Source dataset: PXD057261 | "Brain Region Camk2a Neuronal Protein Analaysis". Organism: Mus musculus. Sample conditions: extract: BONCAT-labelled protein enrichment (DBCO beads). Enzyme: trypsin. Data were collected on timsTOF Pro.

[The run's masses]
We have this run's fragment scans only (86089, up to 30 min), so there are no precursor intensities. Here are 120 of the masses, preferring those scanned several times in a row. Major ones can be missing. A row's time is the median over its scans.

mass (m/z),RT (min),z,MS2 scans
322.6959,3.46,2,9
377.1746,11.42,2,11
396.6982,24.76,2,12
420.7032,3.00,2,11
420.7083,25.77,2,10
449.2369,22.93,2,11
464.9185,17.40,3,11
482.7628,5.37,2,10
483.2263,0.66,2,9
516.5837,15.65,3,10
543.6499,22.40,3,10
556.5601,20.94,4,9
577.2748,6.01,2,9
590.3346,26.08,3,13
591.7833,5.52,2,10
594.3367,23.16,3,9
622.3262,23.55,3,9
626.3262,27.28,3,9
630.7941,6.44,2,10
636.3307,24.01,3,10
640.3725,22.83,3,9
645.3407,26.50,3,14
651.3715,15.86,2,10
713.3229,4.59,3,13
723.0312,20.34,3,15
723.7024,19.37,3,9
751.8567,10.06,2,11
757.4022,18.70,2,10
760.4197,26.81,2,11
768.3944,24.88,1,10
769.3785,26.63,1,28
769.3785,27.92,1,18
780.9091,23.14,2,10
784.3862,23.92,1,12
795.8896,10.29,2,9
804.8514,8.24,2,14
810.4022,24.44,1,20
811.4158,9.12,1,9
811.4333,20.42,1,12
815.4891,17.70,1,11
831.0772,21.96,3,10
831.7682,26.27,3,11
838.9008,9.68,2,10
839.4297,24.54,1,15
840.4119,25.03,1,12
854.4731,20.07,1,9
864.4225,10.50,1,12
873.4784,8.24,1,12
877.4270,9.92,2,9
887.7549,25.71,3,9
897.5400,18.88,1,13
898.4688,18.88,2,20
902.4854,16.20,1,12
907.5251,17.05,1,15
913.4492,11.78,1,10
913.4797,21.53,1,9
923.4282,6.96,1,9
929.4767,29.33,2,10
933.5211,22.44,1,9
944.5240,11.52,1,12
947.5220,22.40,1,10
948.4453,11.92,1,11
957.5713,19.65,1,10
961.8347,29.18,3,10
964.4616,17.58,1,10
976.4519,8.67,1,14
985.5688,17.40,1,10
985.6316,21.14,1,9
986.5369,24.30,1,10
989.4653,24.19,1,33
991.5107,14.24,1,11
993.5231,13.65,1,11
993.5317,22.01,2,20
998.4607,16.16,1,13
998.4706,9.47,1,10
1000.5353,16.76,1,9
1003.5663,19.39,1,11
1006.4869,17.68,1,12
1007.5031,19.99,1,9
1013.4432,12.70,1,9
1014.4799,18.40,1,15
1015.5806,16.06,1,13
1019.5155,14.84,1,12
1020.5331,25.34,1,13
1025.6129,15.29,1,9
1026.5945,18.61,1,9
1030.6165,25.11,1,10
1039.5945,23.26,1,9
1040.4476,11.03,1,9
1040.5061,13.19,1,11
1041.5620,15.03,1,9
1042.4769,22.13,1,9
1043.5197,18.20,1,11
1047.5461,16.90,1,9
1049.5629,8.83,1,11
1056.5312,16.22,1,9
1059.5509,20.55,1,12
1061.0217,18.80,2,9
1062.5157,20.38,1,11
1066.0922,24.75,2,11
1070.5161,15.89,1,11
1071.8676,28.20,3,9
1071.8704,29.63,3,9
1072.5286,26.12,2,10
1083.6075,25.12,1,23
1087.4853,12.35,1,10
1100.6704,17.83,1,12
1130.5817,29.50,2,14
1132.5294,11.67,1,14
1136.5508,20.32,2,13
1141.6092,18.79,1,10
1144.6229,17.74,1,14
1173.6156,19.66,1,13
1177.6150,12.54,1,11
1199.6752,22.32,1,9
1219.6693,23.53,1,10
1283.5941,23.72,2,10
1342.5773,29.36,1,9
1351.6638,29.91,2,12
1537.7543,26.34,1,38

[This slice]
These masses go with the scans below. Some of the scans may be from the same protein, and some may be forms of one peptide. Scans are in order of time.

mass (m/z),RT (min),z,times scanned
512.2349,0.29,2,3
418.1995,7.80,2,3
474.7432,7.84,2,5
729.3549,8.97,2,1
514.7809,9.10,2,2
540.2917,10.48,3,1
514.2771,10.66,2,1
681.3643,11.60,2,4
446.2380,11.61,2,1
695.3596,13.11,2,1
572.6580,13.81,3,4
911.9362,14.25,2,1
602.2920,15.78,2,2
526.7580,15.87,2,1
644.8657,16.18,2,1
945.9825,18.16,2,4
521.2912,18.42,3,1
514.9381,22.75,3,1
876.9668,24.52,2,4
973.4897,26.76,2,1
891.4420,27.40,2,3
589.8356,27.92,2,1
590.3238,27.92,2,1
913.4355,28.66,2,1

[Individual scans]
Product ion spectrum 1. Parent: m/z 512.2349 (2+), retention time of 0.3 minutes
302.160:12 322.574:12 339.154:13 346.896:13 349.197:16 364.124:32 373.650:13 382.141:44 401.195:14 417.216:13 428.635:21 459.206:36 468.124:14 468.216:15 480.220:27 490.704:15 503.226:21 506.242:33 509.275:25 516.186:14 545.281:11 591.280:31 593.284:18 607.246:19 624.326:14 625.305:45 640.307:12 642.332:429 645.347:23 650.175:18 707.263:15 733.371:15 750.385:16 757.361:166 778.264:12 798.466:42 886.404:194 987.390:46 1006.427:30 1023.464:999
Plausible peptides:
* HEDPQQNR, very high
Source protein: Calpain-5 (Capn5, O08688)
Explained peaks: 417.22 is y3, 545.28 is y4, 642.33 is y5, 757.36 is y6, 886.40 is y7, 382.14 is b3, 607.25 is b5, 625.31 is y5-NH3, 364.12 is b3-H2O, 503.23 is precursor-H2O^2, 1023.46 is precursor

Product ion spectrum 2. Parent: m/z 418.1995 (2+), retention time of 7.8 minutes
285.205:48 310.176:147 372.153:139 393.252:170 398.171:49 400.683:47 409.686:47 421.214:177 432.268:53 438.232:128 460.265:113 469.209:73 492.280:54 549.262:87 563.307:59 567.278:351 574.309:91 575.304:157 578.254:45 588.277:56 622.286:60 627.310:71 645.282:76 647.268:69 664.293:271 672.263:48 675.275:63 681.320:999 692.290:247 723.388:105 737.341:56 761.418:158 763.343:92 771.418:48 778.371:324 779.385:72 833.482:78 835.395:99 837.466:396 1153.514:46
Plausible peptides:
* GPNEQYK, very high
Source protein: Cytochrome c oxidase subunit NDUFA4 (Ndufa4, Q62425)
Explained peaks: 310.18 is y2, 438.23 is y3, 567.28 is y4, 681.32 is y5, 778.37 is y6, 398.17 is b4, 421.21 is y3-NH3, 549.26 is y4-H2O, 664.29 is y5-NH3, 672.26 is b6-NH3, 409.69 is precursor-NH3^2, 835.40 is precursor, 372.15 is internal NEQ

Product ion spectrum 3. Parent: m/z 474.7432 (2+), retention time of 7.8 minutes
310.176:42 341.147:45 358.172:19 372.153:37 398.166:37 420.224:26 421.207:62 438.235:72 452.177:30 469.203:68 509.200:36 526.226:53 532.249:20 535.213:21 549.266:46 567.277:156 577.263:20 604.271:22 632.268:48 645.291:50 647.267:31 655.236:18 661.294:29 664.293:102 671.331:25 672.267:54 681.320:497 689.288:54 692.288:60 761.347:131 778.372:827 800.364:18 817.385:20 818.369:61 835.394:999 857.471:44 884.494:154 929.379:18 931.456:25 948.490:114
Against scan 2, the neutral mass is about 113.09 Da heavier. The peaks in common include that scan's y2, y3, y4, y5 and y6.
Plausible peptides:
* LGPNEQYK, very high
Source protein: Cytochrome c oxidase subunit NDUFA4 (Ndufa4, Q62425)
Explained peaks: 310.18 is y2, 438.24 is y3, 567.28 is y4, 681.32 is y5, 778.37 is y6, 835.39 is y7, 420.22 is y3-H2O, 421.21 is y3-NH3, 549.27 is y4-H2O, 664.29 is y5-NH3, 761.35 is y6-NH3, 817.39 is y7-H2O, 818.37 is y7-NH3, 341.15 is internal PNE, 372.15 is internal NEQ, 398.17 is internal GPNE, 469.20 is internal PNEQ, 535.21 is internal NEQY, 632.27 is internal PNEQY

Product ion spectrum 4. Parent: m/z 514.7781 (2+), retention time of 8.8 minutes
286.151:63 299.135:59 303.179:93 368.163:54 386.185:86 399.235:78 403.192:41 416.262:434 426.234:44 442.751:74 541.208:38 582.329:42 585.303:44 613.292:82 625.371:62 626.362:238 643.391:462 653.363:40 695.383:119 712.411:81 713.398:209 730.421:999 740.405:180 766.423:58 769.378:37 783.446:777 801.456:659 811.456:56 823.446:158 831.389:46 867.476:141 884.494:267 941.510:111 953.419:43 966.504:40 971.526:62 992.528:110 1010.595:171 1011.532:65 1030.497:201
Plausible peptides:
* GST[Dehydrated]ASQVLQR, moderate
Source protein: Solute carrier family 25 member 3 (Slc25a3, Q8VEM8), if the peptide is right
Explained peaks: 303.18 is y2, 416.26 is y3, 643.39 is y5, 730.42 is y6, 801.46 is y7, 884.49 is y8, 442.75 is y8^2, 971.53 is y9, 299.14 is b4, 613.29 is b7, 286.15 is y2-NH3, 399.24 is y3-NH3, 626.36 is y5-NH3, 712.41 is y6-H2O, 713.40 is y6-NH3, 783.45 is y7-H2O, 867.48 is y8-NH3, 585.30 is a7

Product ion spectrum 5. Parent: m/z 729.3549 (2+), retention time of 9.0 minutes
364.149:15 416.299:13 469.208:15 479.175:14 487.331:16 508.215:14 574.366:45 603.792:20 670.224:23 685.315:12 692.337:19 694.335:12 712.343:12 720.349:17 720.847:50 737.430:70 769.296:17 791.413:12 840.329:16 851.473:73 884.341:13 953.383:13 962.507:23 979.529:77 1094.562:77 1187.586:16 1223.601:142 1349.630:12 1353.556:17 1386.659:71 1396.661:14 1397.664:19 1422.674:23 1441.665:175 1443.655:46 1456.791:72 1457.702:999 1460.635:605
Plausible peptides:
* AYEDQNYSALKR, very high
Source protein: Calpain-5 (Capn5, O08688)
Explained peaks: 416.30 is y3, 487.33 is y4, 574.37 is y5, 737.43 is y6, 851.47 is y7, 979.53 is y8, 1094.56 is y9, 1223.60 is y10, 1386.66 is y11, 364.15 is b3, 479.18 is b4, 884.34 is b7, 962.51 is y8-NH3, 603.79 is y10-NH3^2, 685.32 is y11-NH3^2, 720.35 is precursor-H2O^2, 720.85 is precursor-NH3^2, 1457.70 is precursor

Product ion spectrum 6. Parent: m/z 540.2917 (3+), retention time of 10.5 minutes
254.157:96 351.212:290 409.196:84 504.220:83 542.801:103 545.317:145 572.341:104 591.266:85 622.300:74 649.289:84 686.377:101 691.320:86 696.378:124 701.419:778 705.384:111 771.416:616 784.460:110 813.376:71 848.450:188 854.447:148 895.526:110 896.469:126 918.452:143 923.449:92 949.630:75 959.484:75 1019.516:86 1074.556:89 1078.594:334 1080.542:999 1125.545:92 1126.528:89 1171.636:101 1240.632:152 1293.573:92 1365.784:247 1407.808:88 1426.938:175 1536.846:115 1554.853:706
Plausible peptides:
* PRPPPPEM[Oxidation]PESLKK, high
Source protein: Solute carrier family 25 member 3 (Slc25a3, Q8VEM8)
Explained peaks: 701.42 is y6, 848.45 is y7, 1074.56 is y9, 254.16 is b2, 351.21 is b3, 545.32 is b5, 771.42 is b7, 918.45 is b8, 784.46 is y7-CH4SO, 959.48 is y8-H2O, 854.45 is b8-CH4SO, 1080.54 is b10-CH4SO, 1126.53 is b10-H2O

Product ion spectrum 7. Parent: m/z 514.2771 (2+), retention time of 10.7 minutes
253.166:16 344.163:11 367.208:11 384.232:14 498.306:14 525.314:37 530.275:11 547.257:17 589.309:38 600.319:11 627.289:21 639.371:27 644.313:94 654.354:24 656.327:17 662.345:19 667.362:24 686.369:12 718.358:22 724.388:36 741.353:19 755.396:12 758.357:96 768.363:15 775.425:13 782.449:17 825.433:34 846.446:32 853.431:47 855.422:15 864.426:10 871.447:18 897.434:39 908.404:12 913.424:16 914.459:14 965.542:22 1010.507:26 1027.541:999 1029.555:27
Plausible peptides:
* LRNPWGER, very high
Source protein: Calpain-5 (Capn5, O08688)
Explained peaks: 547.26 is y4, 644.31 is y5, 758.36 is y6, 914.46 is y7, 384.23 is b3, 667.36 is b5, 724.39 is b6, 853.43 is b7, 627.29 is y5-NH3, 897.43 is y7-NH3, 253.17 is b2-NH3, 367.21 is b3-NH3, 639.37 is a5, 825.43 is a7, 1027.54 is precursor

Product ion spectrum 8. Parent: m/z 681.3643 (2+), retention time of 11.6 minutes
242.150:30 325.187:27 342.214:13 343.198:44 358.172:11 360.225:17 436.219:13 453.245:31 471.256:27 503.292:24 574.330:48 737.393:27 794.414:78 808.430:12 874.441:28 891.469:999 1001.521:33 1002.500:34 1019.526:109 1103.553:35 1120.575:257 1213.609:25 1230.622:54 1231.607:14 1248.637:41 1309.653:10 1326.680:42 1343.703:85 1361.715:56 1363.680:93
Plausible peptides:
* IQTQPGYANTLR, very high
Source protein: Solute carrier family 25 member 3 (Slc25a3, Q8VEM8)
Explained peaks: 503.29 is y4, 574.33 is y5, 737.39 is y6, 794.41 is y7, 891.47 is y8, 1019.53 is y9, 1120.58 is y10, 1248.64 is y11, 242.15 is b2, 343.20 is b3, 471.26 is b4, 874.44 is y8-NH3, 1001.52 is y9-H2O, 1002.50 is y9-NH3, 1103.55 is y10-NH3, 1230.62 is y11-H2O, 1231.61 is y11-NH3, 325.19 is b3-H2O, 453.25 is b4-H2O, 1361.72 is precursor, 358.17 is internal QTQ

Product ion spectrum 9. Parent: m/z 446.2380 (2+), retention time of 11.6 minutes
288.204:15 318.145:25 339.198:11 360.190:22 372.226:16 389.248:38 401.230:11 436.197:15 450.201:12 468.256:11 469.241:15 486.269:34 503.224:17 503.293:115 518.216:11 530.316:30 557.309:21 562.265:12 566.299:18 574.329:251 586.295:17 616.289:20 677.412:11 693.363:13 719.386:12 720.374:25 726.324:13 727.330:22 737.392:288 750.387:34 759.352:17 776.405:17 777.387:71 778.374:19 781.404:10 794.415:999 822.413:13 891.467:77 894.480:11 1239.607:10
Compared with scan 8, the neutral mass is about 470.25 Da lighter. Recurring here: that scan's y4, y5, y6 and y7.
Plausible peptides:
* PGYANTLR, very high
Source protein: Solute carrier family 25 member 3 (Slc25a3, Q8VEM8)
Explained peaks: 288.20 is y2, 389.25 is y3, 503.29 is y4, 574.33 is y5, 737.39 is y6, 794.42 is y7, 318.15 is b3, 503.22 is b5, 372.23 is y3-NH3, 486.27 is y4-NH3, 557.31 is y5-NH3, 719.39 is y6-H2O, 720.37 is y6-NH3, 776.41 is y7-H2O, 777.39 is y7-NH3, 891.47 is precursor, 450.20 is internal YANT

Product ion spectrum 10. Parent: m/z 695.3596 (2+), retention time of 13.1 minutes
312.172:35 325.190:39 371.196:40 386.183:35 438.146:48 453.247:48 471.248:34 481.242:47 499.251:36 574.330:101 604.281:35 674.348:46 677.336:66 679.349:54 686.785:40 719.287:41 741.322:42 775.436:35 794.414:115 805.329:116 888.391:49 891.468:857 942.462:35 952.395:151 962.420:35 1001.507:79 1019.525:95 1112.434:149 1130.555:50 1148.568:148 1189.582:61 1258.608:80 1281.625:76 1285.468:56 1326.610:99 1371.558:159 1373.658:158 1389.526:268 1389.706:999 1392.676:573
Plausible peptides:
* IQT[Formyl]QPGYANTLR, low
Source protein: Solute carrier family 25 member 3 (Slc25a3, Q8VEM8), if the peptide is right
Explained peaks: 574.33 is y5, 794.41 is y7, 891.47 is y8, 1019.53 is y9, 1148.57 is y10, 371.20 is b3, 499.25 is b4, 1001.51 is y9-H2O, 1130.56 is y10-H2O, 1258.61 is y11-H2O, 481.24 is b4-H2O, 1389.71 is precursor

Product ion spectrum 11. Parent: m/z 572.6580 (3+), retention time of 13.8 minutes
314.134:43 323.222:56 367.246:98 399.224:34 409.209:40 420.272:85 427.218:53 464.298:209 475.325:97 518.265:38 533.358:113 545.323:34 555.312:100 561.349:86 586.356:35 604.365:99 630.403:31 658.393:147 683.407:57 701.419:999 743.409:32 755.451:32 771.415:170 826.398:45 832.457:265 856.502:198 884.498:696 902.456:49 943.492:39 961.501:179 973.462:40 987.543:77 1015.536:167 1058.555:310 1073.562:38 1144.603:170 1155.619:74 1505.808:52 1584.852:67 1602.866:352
Plausible peptides:
* LPRPPPPEMPESLKK, very high
Source protein: Solute carrier family 25 member 3 (Slc25a3, Q8VEM8)
Explained peaks: 475.33 is y4, 604.37 is y5, 701.42 is y6, 832.46 is y7, 961.50 is y8, 1058.56 is y9, 1155.62 is y10, 1505.81 is y13, 1602.87 is y14, 367.25 is b3, 464.30 is b4, 561.35 is b5, 755.45 is b7, 884.50 is b8, 1015.54 is b9, 586.36 is y5-H2O, 683.41 is y6-H2O, 943.49 is y8-H2O, 1584.85 is y14-H2O, 533.36 is a5, 856.50 is a8, 987.54 is a9, 314.13 is internal PES, 427.22 is internal PESL, 545.32 is internal PRPPP, 555.31 is internal PESLK

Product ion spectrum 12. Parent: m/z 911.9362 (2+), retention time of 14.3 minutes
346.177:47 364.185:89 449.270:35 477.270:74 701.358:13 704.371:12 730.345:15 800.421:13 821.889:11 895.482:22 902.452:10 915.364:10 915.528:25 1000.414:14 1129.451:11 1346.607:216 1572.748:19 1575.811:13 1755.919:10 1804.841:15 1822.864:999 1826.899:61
Plausible peptides:
* YSLIPEEEEEKEEAK, low
Source protein: Zinc finger CCHC domain-containing protein 17 (Zcchc17, Q9ESX4), if the peptide is right
Explained peaks: 1346.61 is y11, 730.35 is y12^2, 1572.75 is y13, 364.19 is b3, 477.27 is b4, 821.89 is y14-NH3^2, 346.18 is b3-H2O, 1822.86 is precursor

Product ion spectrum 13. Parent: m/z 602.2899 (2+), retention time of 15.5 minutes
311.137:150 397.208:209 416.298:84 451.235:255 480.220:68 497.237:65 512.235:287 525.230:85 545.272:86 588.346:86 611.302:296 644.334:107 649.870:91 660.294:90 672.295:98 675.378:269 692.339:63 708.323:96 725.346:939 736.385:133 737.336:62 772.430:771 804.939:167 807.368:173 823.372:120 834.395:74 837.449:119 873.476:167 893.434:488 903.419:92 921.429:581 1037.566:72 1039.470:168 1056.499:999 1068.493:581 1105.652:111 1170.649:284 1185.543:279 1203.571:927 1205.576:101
Plausible peptides:
* FYS[Dehydrated]VNVDYSK, high
Source protein: Cytochrome c oxidase subunit NDUFA4 (Ndufa4, Q62425)
Explained peaks: 397.21 is y3, 512.24 is y4, 611.30 is y5, 725.35 is y6, 893.43 is y8, 1056.50 is y9, 311.14 is b2, 692.34 is b6, 807.37 is b7, 708.32 is y6-NH3, 1203.57 is precursor

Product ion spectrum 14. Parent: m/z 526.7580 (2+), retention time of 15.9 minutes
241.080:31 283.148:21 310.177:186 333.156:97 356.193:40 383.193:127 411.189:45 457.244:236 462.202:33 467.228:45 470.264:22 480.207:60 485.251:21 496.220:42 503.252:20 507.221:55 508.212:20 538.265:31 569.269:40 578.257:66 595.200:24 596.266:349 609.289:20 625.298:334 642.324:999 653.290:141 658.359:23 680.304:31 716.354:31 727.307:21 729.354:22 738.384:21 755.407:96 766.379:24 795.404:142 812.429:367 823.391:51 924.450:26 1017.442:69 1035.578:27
Plausible peptides:
* [Glu->pyro-Glu]-EEGLNAFYK, moderate
Source protein: Solute carrier family 25 member 3 (Slc25a3, Q8VEM8), if the peptide is right
Explained peaks: 310.18 is y2, 457.24 is y3, 642.32 is y5, 755.41 is y6, 812.43 is y7, 241.08 is b2, 411.19 is b4, 596.27 is b6, 625.30 is y5-NH3, 738.38 is y6-NH3, 795.40 is y7-NH3, 924.45 is y8-NH3, 507.22 is b5-H2O, 578.26 is b6-H2O, 383.19 is a4, 333.16 is internal NAF, 356.19 is internal GLNA, 496.22 is internal NAFY

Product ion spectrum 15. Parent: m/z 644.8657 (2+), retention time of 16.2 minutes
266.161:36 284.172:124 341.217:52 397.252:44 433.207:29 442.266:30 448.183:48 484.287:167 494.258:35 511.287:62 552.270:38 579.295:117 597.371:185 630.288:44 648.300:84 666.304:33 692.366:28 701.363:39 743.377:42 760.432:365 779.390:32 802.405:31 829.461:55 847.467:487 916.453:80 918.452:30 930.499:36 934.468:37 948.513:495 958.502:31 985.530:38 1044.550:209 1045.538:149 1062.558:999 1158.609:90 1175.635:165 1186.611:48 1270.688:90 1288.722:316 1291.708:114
Plausible peptides:
* LINTSYLSIHK, very high
Source protein: Calpain-5 (Capn5, O08688)
Explained peaks: 284.17 is y2, 397.25 is y3, 484.29 is y4, 597.37 is y5, 760.43 is y6, 847.47 is y7, 948.51 is y8, 1062.56 is y9, 1175.64 is y10, 341.22 is b3, 442.27 is b4, 692.37 is b6, 266.16 is y2-H2O, 829.46 is y7-H2O, 930.50 is y8-H2O, 1044.55 is y9-H2O, 1045.54 is y9-NH3, 1158.61 is y10-NH3, 511.29 is b5-H2O, 1288.72 is precursor

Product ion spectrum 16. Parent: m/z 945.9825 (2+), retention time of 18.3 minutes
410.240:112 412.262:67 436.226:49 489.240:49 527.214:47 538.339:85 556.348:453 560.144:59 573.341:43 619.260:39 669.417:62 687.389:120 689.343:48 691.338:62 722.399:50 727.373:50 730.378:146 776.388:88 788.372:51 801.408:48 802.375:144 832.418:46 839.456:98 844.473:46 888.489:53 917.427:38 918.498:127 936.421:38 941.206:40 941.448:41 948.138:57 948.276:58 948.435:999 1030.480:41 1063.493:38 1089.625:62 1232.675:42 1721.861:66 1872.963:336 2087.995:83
Plausible peptides:
* GIGLAAQDILHNNPSSQR, low
Source protein: Magnesium transporter NIPA1 (Nipa1, Q8BHK1), if the peptide is right
Explained peaks: 802.38 is y7, 832.42 is y15^2, 412.26 is b5, 839.46 is b9, 1089.63 is b11

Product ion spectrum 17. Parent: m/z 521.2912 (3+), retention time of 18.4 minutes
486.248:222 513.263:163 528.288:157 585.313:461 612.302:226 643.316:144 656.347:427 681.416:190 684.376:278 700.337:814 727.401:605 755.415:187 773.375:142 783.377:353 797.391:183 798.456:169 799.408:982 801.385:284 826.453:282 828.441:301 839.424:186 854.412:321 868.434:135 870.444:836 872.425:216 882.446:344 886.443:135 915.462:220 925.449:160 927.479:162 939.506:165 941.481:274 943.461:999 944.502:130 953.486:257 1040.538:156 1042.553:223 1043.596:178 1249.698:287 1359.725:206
Plausible peptides:
* LAQPITVQVWNHR, high
Source protein: Calpain-5 (Capn5, O08688)
Explained peaks: 612.30 is y4, 839.42 is y6, 1249.70 is y10, 1359.73 is y11-H2O

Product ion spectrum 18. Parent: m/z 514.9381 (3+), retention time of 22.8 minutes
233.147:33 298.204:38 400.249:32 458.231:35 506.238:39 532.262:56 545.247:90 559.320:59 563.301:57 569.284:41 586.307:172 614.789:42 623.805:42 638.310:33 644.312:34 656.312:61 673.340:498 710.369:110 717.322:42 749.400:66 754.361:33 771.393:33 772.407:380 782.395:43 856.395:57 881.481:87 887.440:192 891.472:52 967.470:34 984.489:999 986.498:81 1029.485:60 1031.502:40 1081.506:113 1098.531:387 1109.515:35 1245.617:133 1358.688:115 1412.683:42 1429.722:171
Plausible peptides:
* LALFNPDVSWD[Dehydrated]RK, moderate
Source protein: Cytochrome c oxidase subunit NDUFA4 (Ndufa4, Q62425), if the peptide is right
Explained peaks: 586.31 is y4, 673.34 is y5, 772.41 is y6, 887.44 is y7, 984.49 is y8, 1098.53 is y9, 1245.62 is y10, 1358.69 is y11, 1429.72 is y12, 559.32 is b5, 771.39 is b7, 569.28 is y4-NH3, 656.31 is y5-NH3, 967.47 is y8-NH3, 1081.51 is y9-NH3, 614.79 is y10-NH3^2, 1412.68 is y12-NH3

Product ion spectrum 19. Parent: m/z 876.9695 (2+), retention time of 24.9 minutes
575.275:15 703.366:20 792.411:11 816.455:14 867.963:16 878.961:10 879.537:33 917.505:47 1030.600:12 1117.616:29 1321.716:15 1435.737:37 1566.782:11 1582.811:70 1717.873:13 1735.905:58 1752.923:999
Plausible peptides:
* GIFNGFSITLKEDGVR, very high
Source protein: Solute carrier family 25 member 3 (Slc25a3, Q8VEM8)
Explained peaks: 575.28 is y5, 703.37 is y6, 816.46 is y7, 917.51 is y8, 1030.60 is y9, 1117.62 is y10, 1321.72 is y12, 1435.74 is y13, 1582.81 is y14, 867.96 is precursor-H2O^2, 1752.92 is precursor

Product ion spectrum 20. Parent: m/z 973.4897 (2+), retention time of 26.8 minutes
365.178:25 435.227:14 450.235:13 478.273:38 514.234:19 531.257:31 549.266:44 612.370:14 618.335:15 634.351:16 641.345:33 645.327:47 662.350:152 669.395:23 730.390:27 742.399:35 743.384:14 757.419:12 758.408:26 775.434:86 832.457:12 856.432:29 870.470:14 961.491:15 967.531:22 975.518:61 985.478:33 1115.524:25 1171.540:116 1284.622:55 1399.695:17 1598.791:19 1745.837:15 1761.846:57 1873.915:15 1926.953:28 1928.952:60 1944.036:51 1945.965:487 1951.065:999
Plausible peptides:
* ALYSNILGEENTYLW[Trp->Kynurenin]R, high
Source protein: Solute carrier family 25 member 3 (Slc25a3, Q8VEM8)
Explained peaks: 478.27 is y3, 641.35 is y4, 742.40 is y5, 856.43 is y6, 985.48 is y7, 1171.54 is y9, 1284.62 is y10, 1598.79 is y13, 1761.85 is y14, 435.23 is b4, 549.27 is b5, 662.35 is b6, 775.43 is b7, 832.46 is b8, 961.49 is b9, 531.26 is b5-H2O, 645.33 is b6-NH3, 757.42 is b7-H2O, 758.41 is b7-NH3, 1945.97 is precursor

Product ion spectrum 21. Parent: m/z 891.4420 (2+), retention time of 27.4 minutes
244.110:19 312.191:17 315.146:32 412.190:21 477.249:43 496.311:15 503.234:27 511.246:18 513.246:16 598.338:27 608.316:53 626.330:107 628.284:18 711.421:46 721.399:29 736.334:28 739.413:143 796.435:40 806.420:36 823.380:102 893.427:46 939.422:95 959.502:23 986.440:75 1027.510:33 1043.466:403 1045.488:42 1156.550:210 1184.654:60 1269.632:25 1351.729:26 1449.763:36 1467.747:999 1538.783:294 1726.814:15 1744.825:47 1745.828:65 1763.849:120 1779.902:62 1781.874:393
Plausible peptides:
* GWAPTLIGYSMQGLC[Carbamidomethyl]K, very high
Source protein: Solute carrier family 25 member 3 (Slc25a3, Q8VEM8)
Explained peaks: 477.25 is y4, 823.38 is y7, 986.44 is y8, 1043.47 is y9, 1156.55 is y10, 1269.63 is y11, 1467.75 is y13, 1538.78 is y14, 244.11 is b2, 315.15 is b3, 513.25 is b5, 626.33 is b6, 739.41 is b7, 796.44 is b8, 959.50 is b9, 608.32 is b6-H2O, 721.40 is b7-H2O, 598.34 is a6, 711.42 is a7, 1781.87 is precursor, 312.19 is internal PTL

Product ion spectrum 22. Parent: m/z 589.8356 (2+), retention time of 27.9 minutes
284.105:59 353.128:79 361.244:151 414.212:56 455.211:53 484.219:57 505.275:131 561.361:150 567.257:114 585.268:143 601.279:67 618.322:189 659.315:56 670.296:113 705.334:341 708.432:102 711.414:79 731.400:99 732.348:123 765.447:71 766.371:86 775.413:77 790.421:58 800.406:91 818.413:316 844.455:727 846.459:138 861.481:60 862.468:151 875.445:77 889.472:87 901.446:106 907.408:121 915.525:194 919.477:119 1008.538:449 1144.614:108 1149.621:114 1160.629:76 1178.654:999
Plausible peptides: no reliable match

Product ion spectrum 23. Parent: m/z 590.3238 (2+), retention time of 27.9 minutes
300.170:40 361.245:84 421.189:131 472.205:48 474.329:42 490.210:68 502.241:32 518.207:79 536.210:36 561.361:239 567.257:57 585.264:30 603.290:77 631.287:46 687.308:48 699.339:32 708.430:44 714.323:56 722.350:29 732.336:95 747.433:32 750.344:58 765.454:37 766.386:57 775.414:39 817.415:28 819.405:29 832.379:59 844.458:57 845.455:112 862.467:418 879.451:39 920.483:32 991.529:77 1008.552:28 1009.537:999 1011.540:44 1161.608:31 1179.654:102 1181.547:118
Plausible peptides:
* GIFN[Ammonia-loss]GFSITLK, moderate
Source protein: Solute carrier family 25 member 3 (Slc25a3, Q8VEM8), if the peptide is right
Explained peaks: 361.25 is y3, 474.33 is y4, 561.36 is y5, 708.43 is y6, 765.45 is y7, 862.47 is y8, 1009.54 is y9, 819.41 is b8, 844.46 is y8-H2O, 991.53 is y9-H2O, 300.17 is b3-H2O

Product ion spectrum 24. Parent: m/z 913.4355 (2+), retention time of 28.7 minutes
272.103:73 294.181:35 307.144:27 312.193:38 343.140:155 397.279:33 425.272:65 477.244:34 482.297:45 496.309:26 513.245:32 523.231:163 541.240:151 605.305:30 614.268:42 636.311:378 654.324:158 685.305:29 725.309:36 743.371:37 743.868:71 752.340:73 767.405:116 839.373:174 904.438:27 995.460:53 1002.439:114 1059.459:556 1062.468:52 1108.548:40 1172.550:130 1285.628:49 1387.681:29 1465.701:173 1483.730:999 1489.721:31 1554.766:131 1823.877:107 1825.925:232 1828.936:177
Plausible peptides:
* [Formyl]-GWAPTLIGYSM[Oxidation]QGLC[Carbamidomethyl]K, high
Source protein: Solute carrier family 25 member 3 (Slc25a3, Q8VEM8)
Explained peaks: 307.14 is y2, 477.24 is y4, 605.31 is y5, 752.34 is y6, 839.37 is y7, 1002.44 is y8, 1059.46 is y9, 1172.55 is y10, 1285.63 is y11, 1483.73 is y13, 1554.77 is y14, 272.10 is b2, 343.14 is b3, 541.24 is b5, 654.32 is b6, 767.41 is b7, 995.46 is y9-CH4SO, 1108.55 is y10-CH4SO, 523.23 is b5-H2O, 636.31 is b6-H2O, 513.25 is a5, 294.18 is internal PTL-H2O, 312.19 is internal PTL, 482.30 is internal PTLIG

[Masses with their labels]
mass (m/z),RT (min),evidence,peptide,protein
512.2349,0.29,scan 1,HEDPQQNR,Capn5
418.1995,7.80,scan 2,GPNEQYK,Ndufa4
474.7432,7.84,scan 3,LGPNEQYK,Ndufa4
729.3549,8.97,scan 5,AYEDQNYSALKR,Capn5
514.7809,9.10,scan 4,GST[Dehydrated]ASQVLQR (uncertain),"Slc25a3, if the peptide is right"
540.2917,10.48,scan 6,PRPPPPEM[Oxidation]PESLKK,Slc25a3
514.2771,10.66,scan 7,LRNPWGER,Capn5
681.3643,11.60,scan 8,IQTQPGYANTLR,Slc25a3
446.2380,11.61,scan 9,PGYANTLR,Slc25a3
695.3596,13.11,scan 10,IQT[Formyl]QPGYANTLR (only a guess),"Slc25a3, if the peptide is right"
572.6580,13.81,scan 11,LPRPPPPEMPESLKK,Slc25a3
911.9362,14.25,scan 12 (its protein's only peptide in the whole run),YSLIPEEEEEKEEAK (uncertain),"Zcchc17, if the peptide is right (rests on one peptide)"
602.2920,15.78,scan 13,FYS[Dehydrated]VNVDYSK,Ndufa4
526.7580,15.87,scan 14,[Glu->pyro-Glu]-EEGLNAFYK (uncertain),"Slc25a3, if the peptide is right"
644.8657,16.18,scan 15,LINTSYLSIHK,Capn5
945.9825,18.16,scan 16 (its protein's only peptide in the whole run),GIGLAAQDILHNNPSSQR (uncertain),"Nipa1, if the peptide is right (rests on one peptide)"
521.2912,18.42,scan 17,LAQPITVQVWNHR,Capn5
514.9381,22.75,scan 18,LALFNPDVSWD[Dehydrated]RK (uncertain),"Ndufa4, if the peptide is right"
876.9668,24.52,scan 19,GIFNGFSITLKEDGVR,Slc25a3
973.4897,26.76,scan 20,ALYSNILGEENTYLW[Trp->Kynurenin]R,Slc25a3
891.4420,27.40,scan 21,GWAPTLIGYSMQGLC[Carbamidomethyl]K,Slc25a3
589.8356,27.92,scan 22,unknown,-
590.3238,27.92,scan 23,GIFN[Ammonia-loss]GFSITLK (uncertain),"Slc25a3, if the peptide is right"
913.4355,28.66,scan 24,[Formyl]-GWAPTLIGYSM[Oxidation]QGLC[Carbamidomethyl]K,Slc25a3

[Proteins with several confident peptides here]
- Scans 1, 5, 7, 15 and 17: 5 peptides of Calpain-5 (Capn5, O08688). These scans cover residues 7-18, 282-289, 342-352, 366-373 and 573-585 of its 640 residues.
- Scans 2, 3 and 13: 3 peptides of Cytochrome c oxidase subunit NDUFA4 (Ndufa4, Q62425). These scans cover residues 57-74 of its 82 residues. Scan 18 may belong here too.
- Scans 6, 8, 9, 11, 19, 20, 21 and 24: 7 peptides of Solute carrier family 25 member 3 (Slc25a3, Q8VEM8). These scans cover residues 97-112, 117-132, 141-156, 185-196 and 337-351 of its 357 residues. Scans 4, 10, 14 and 23 may belong here too.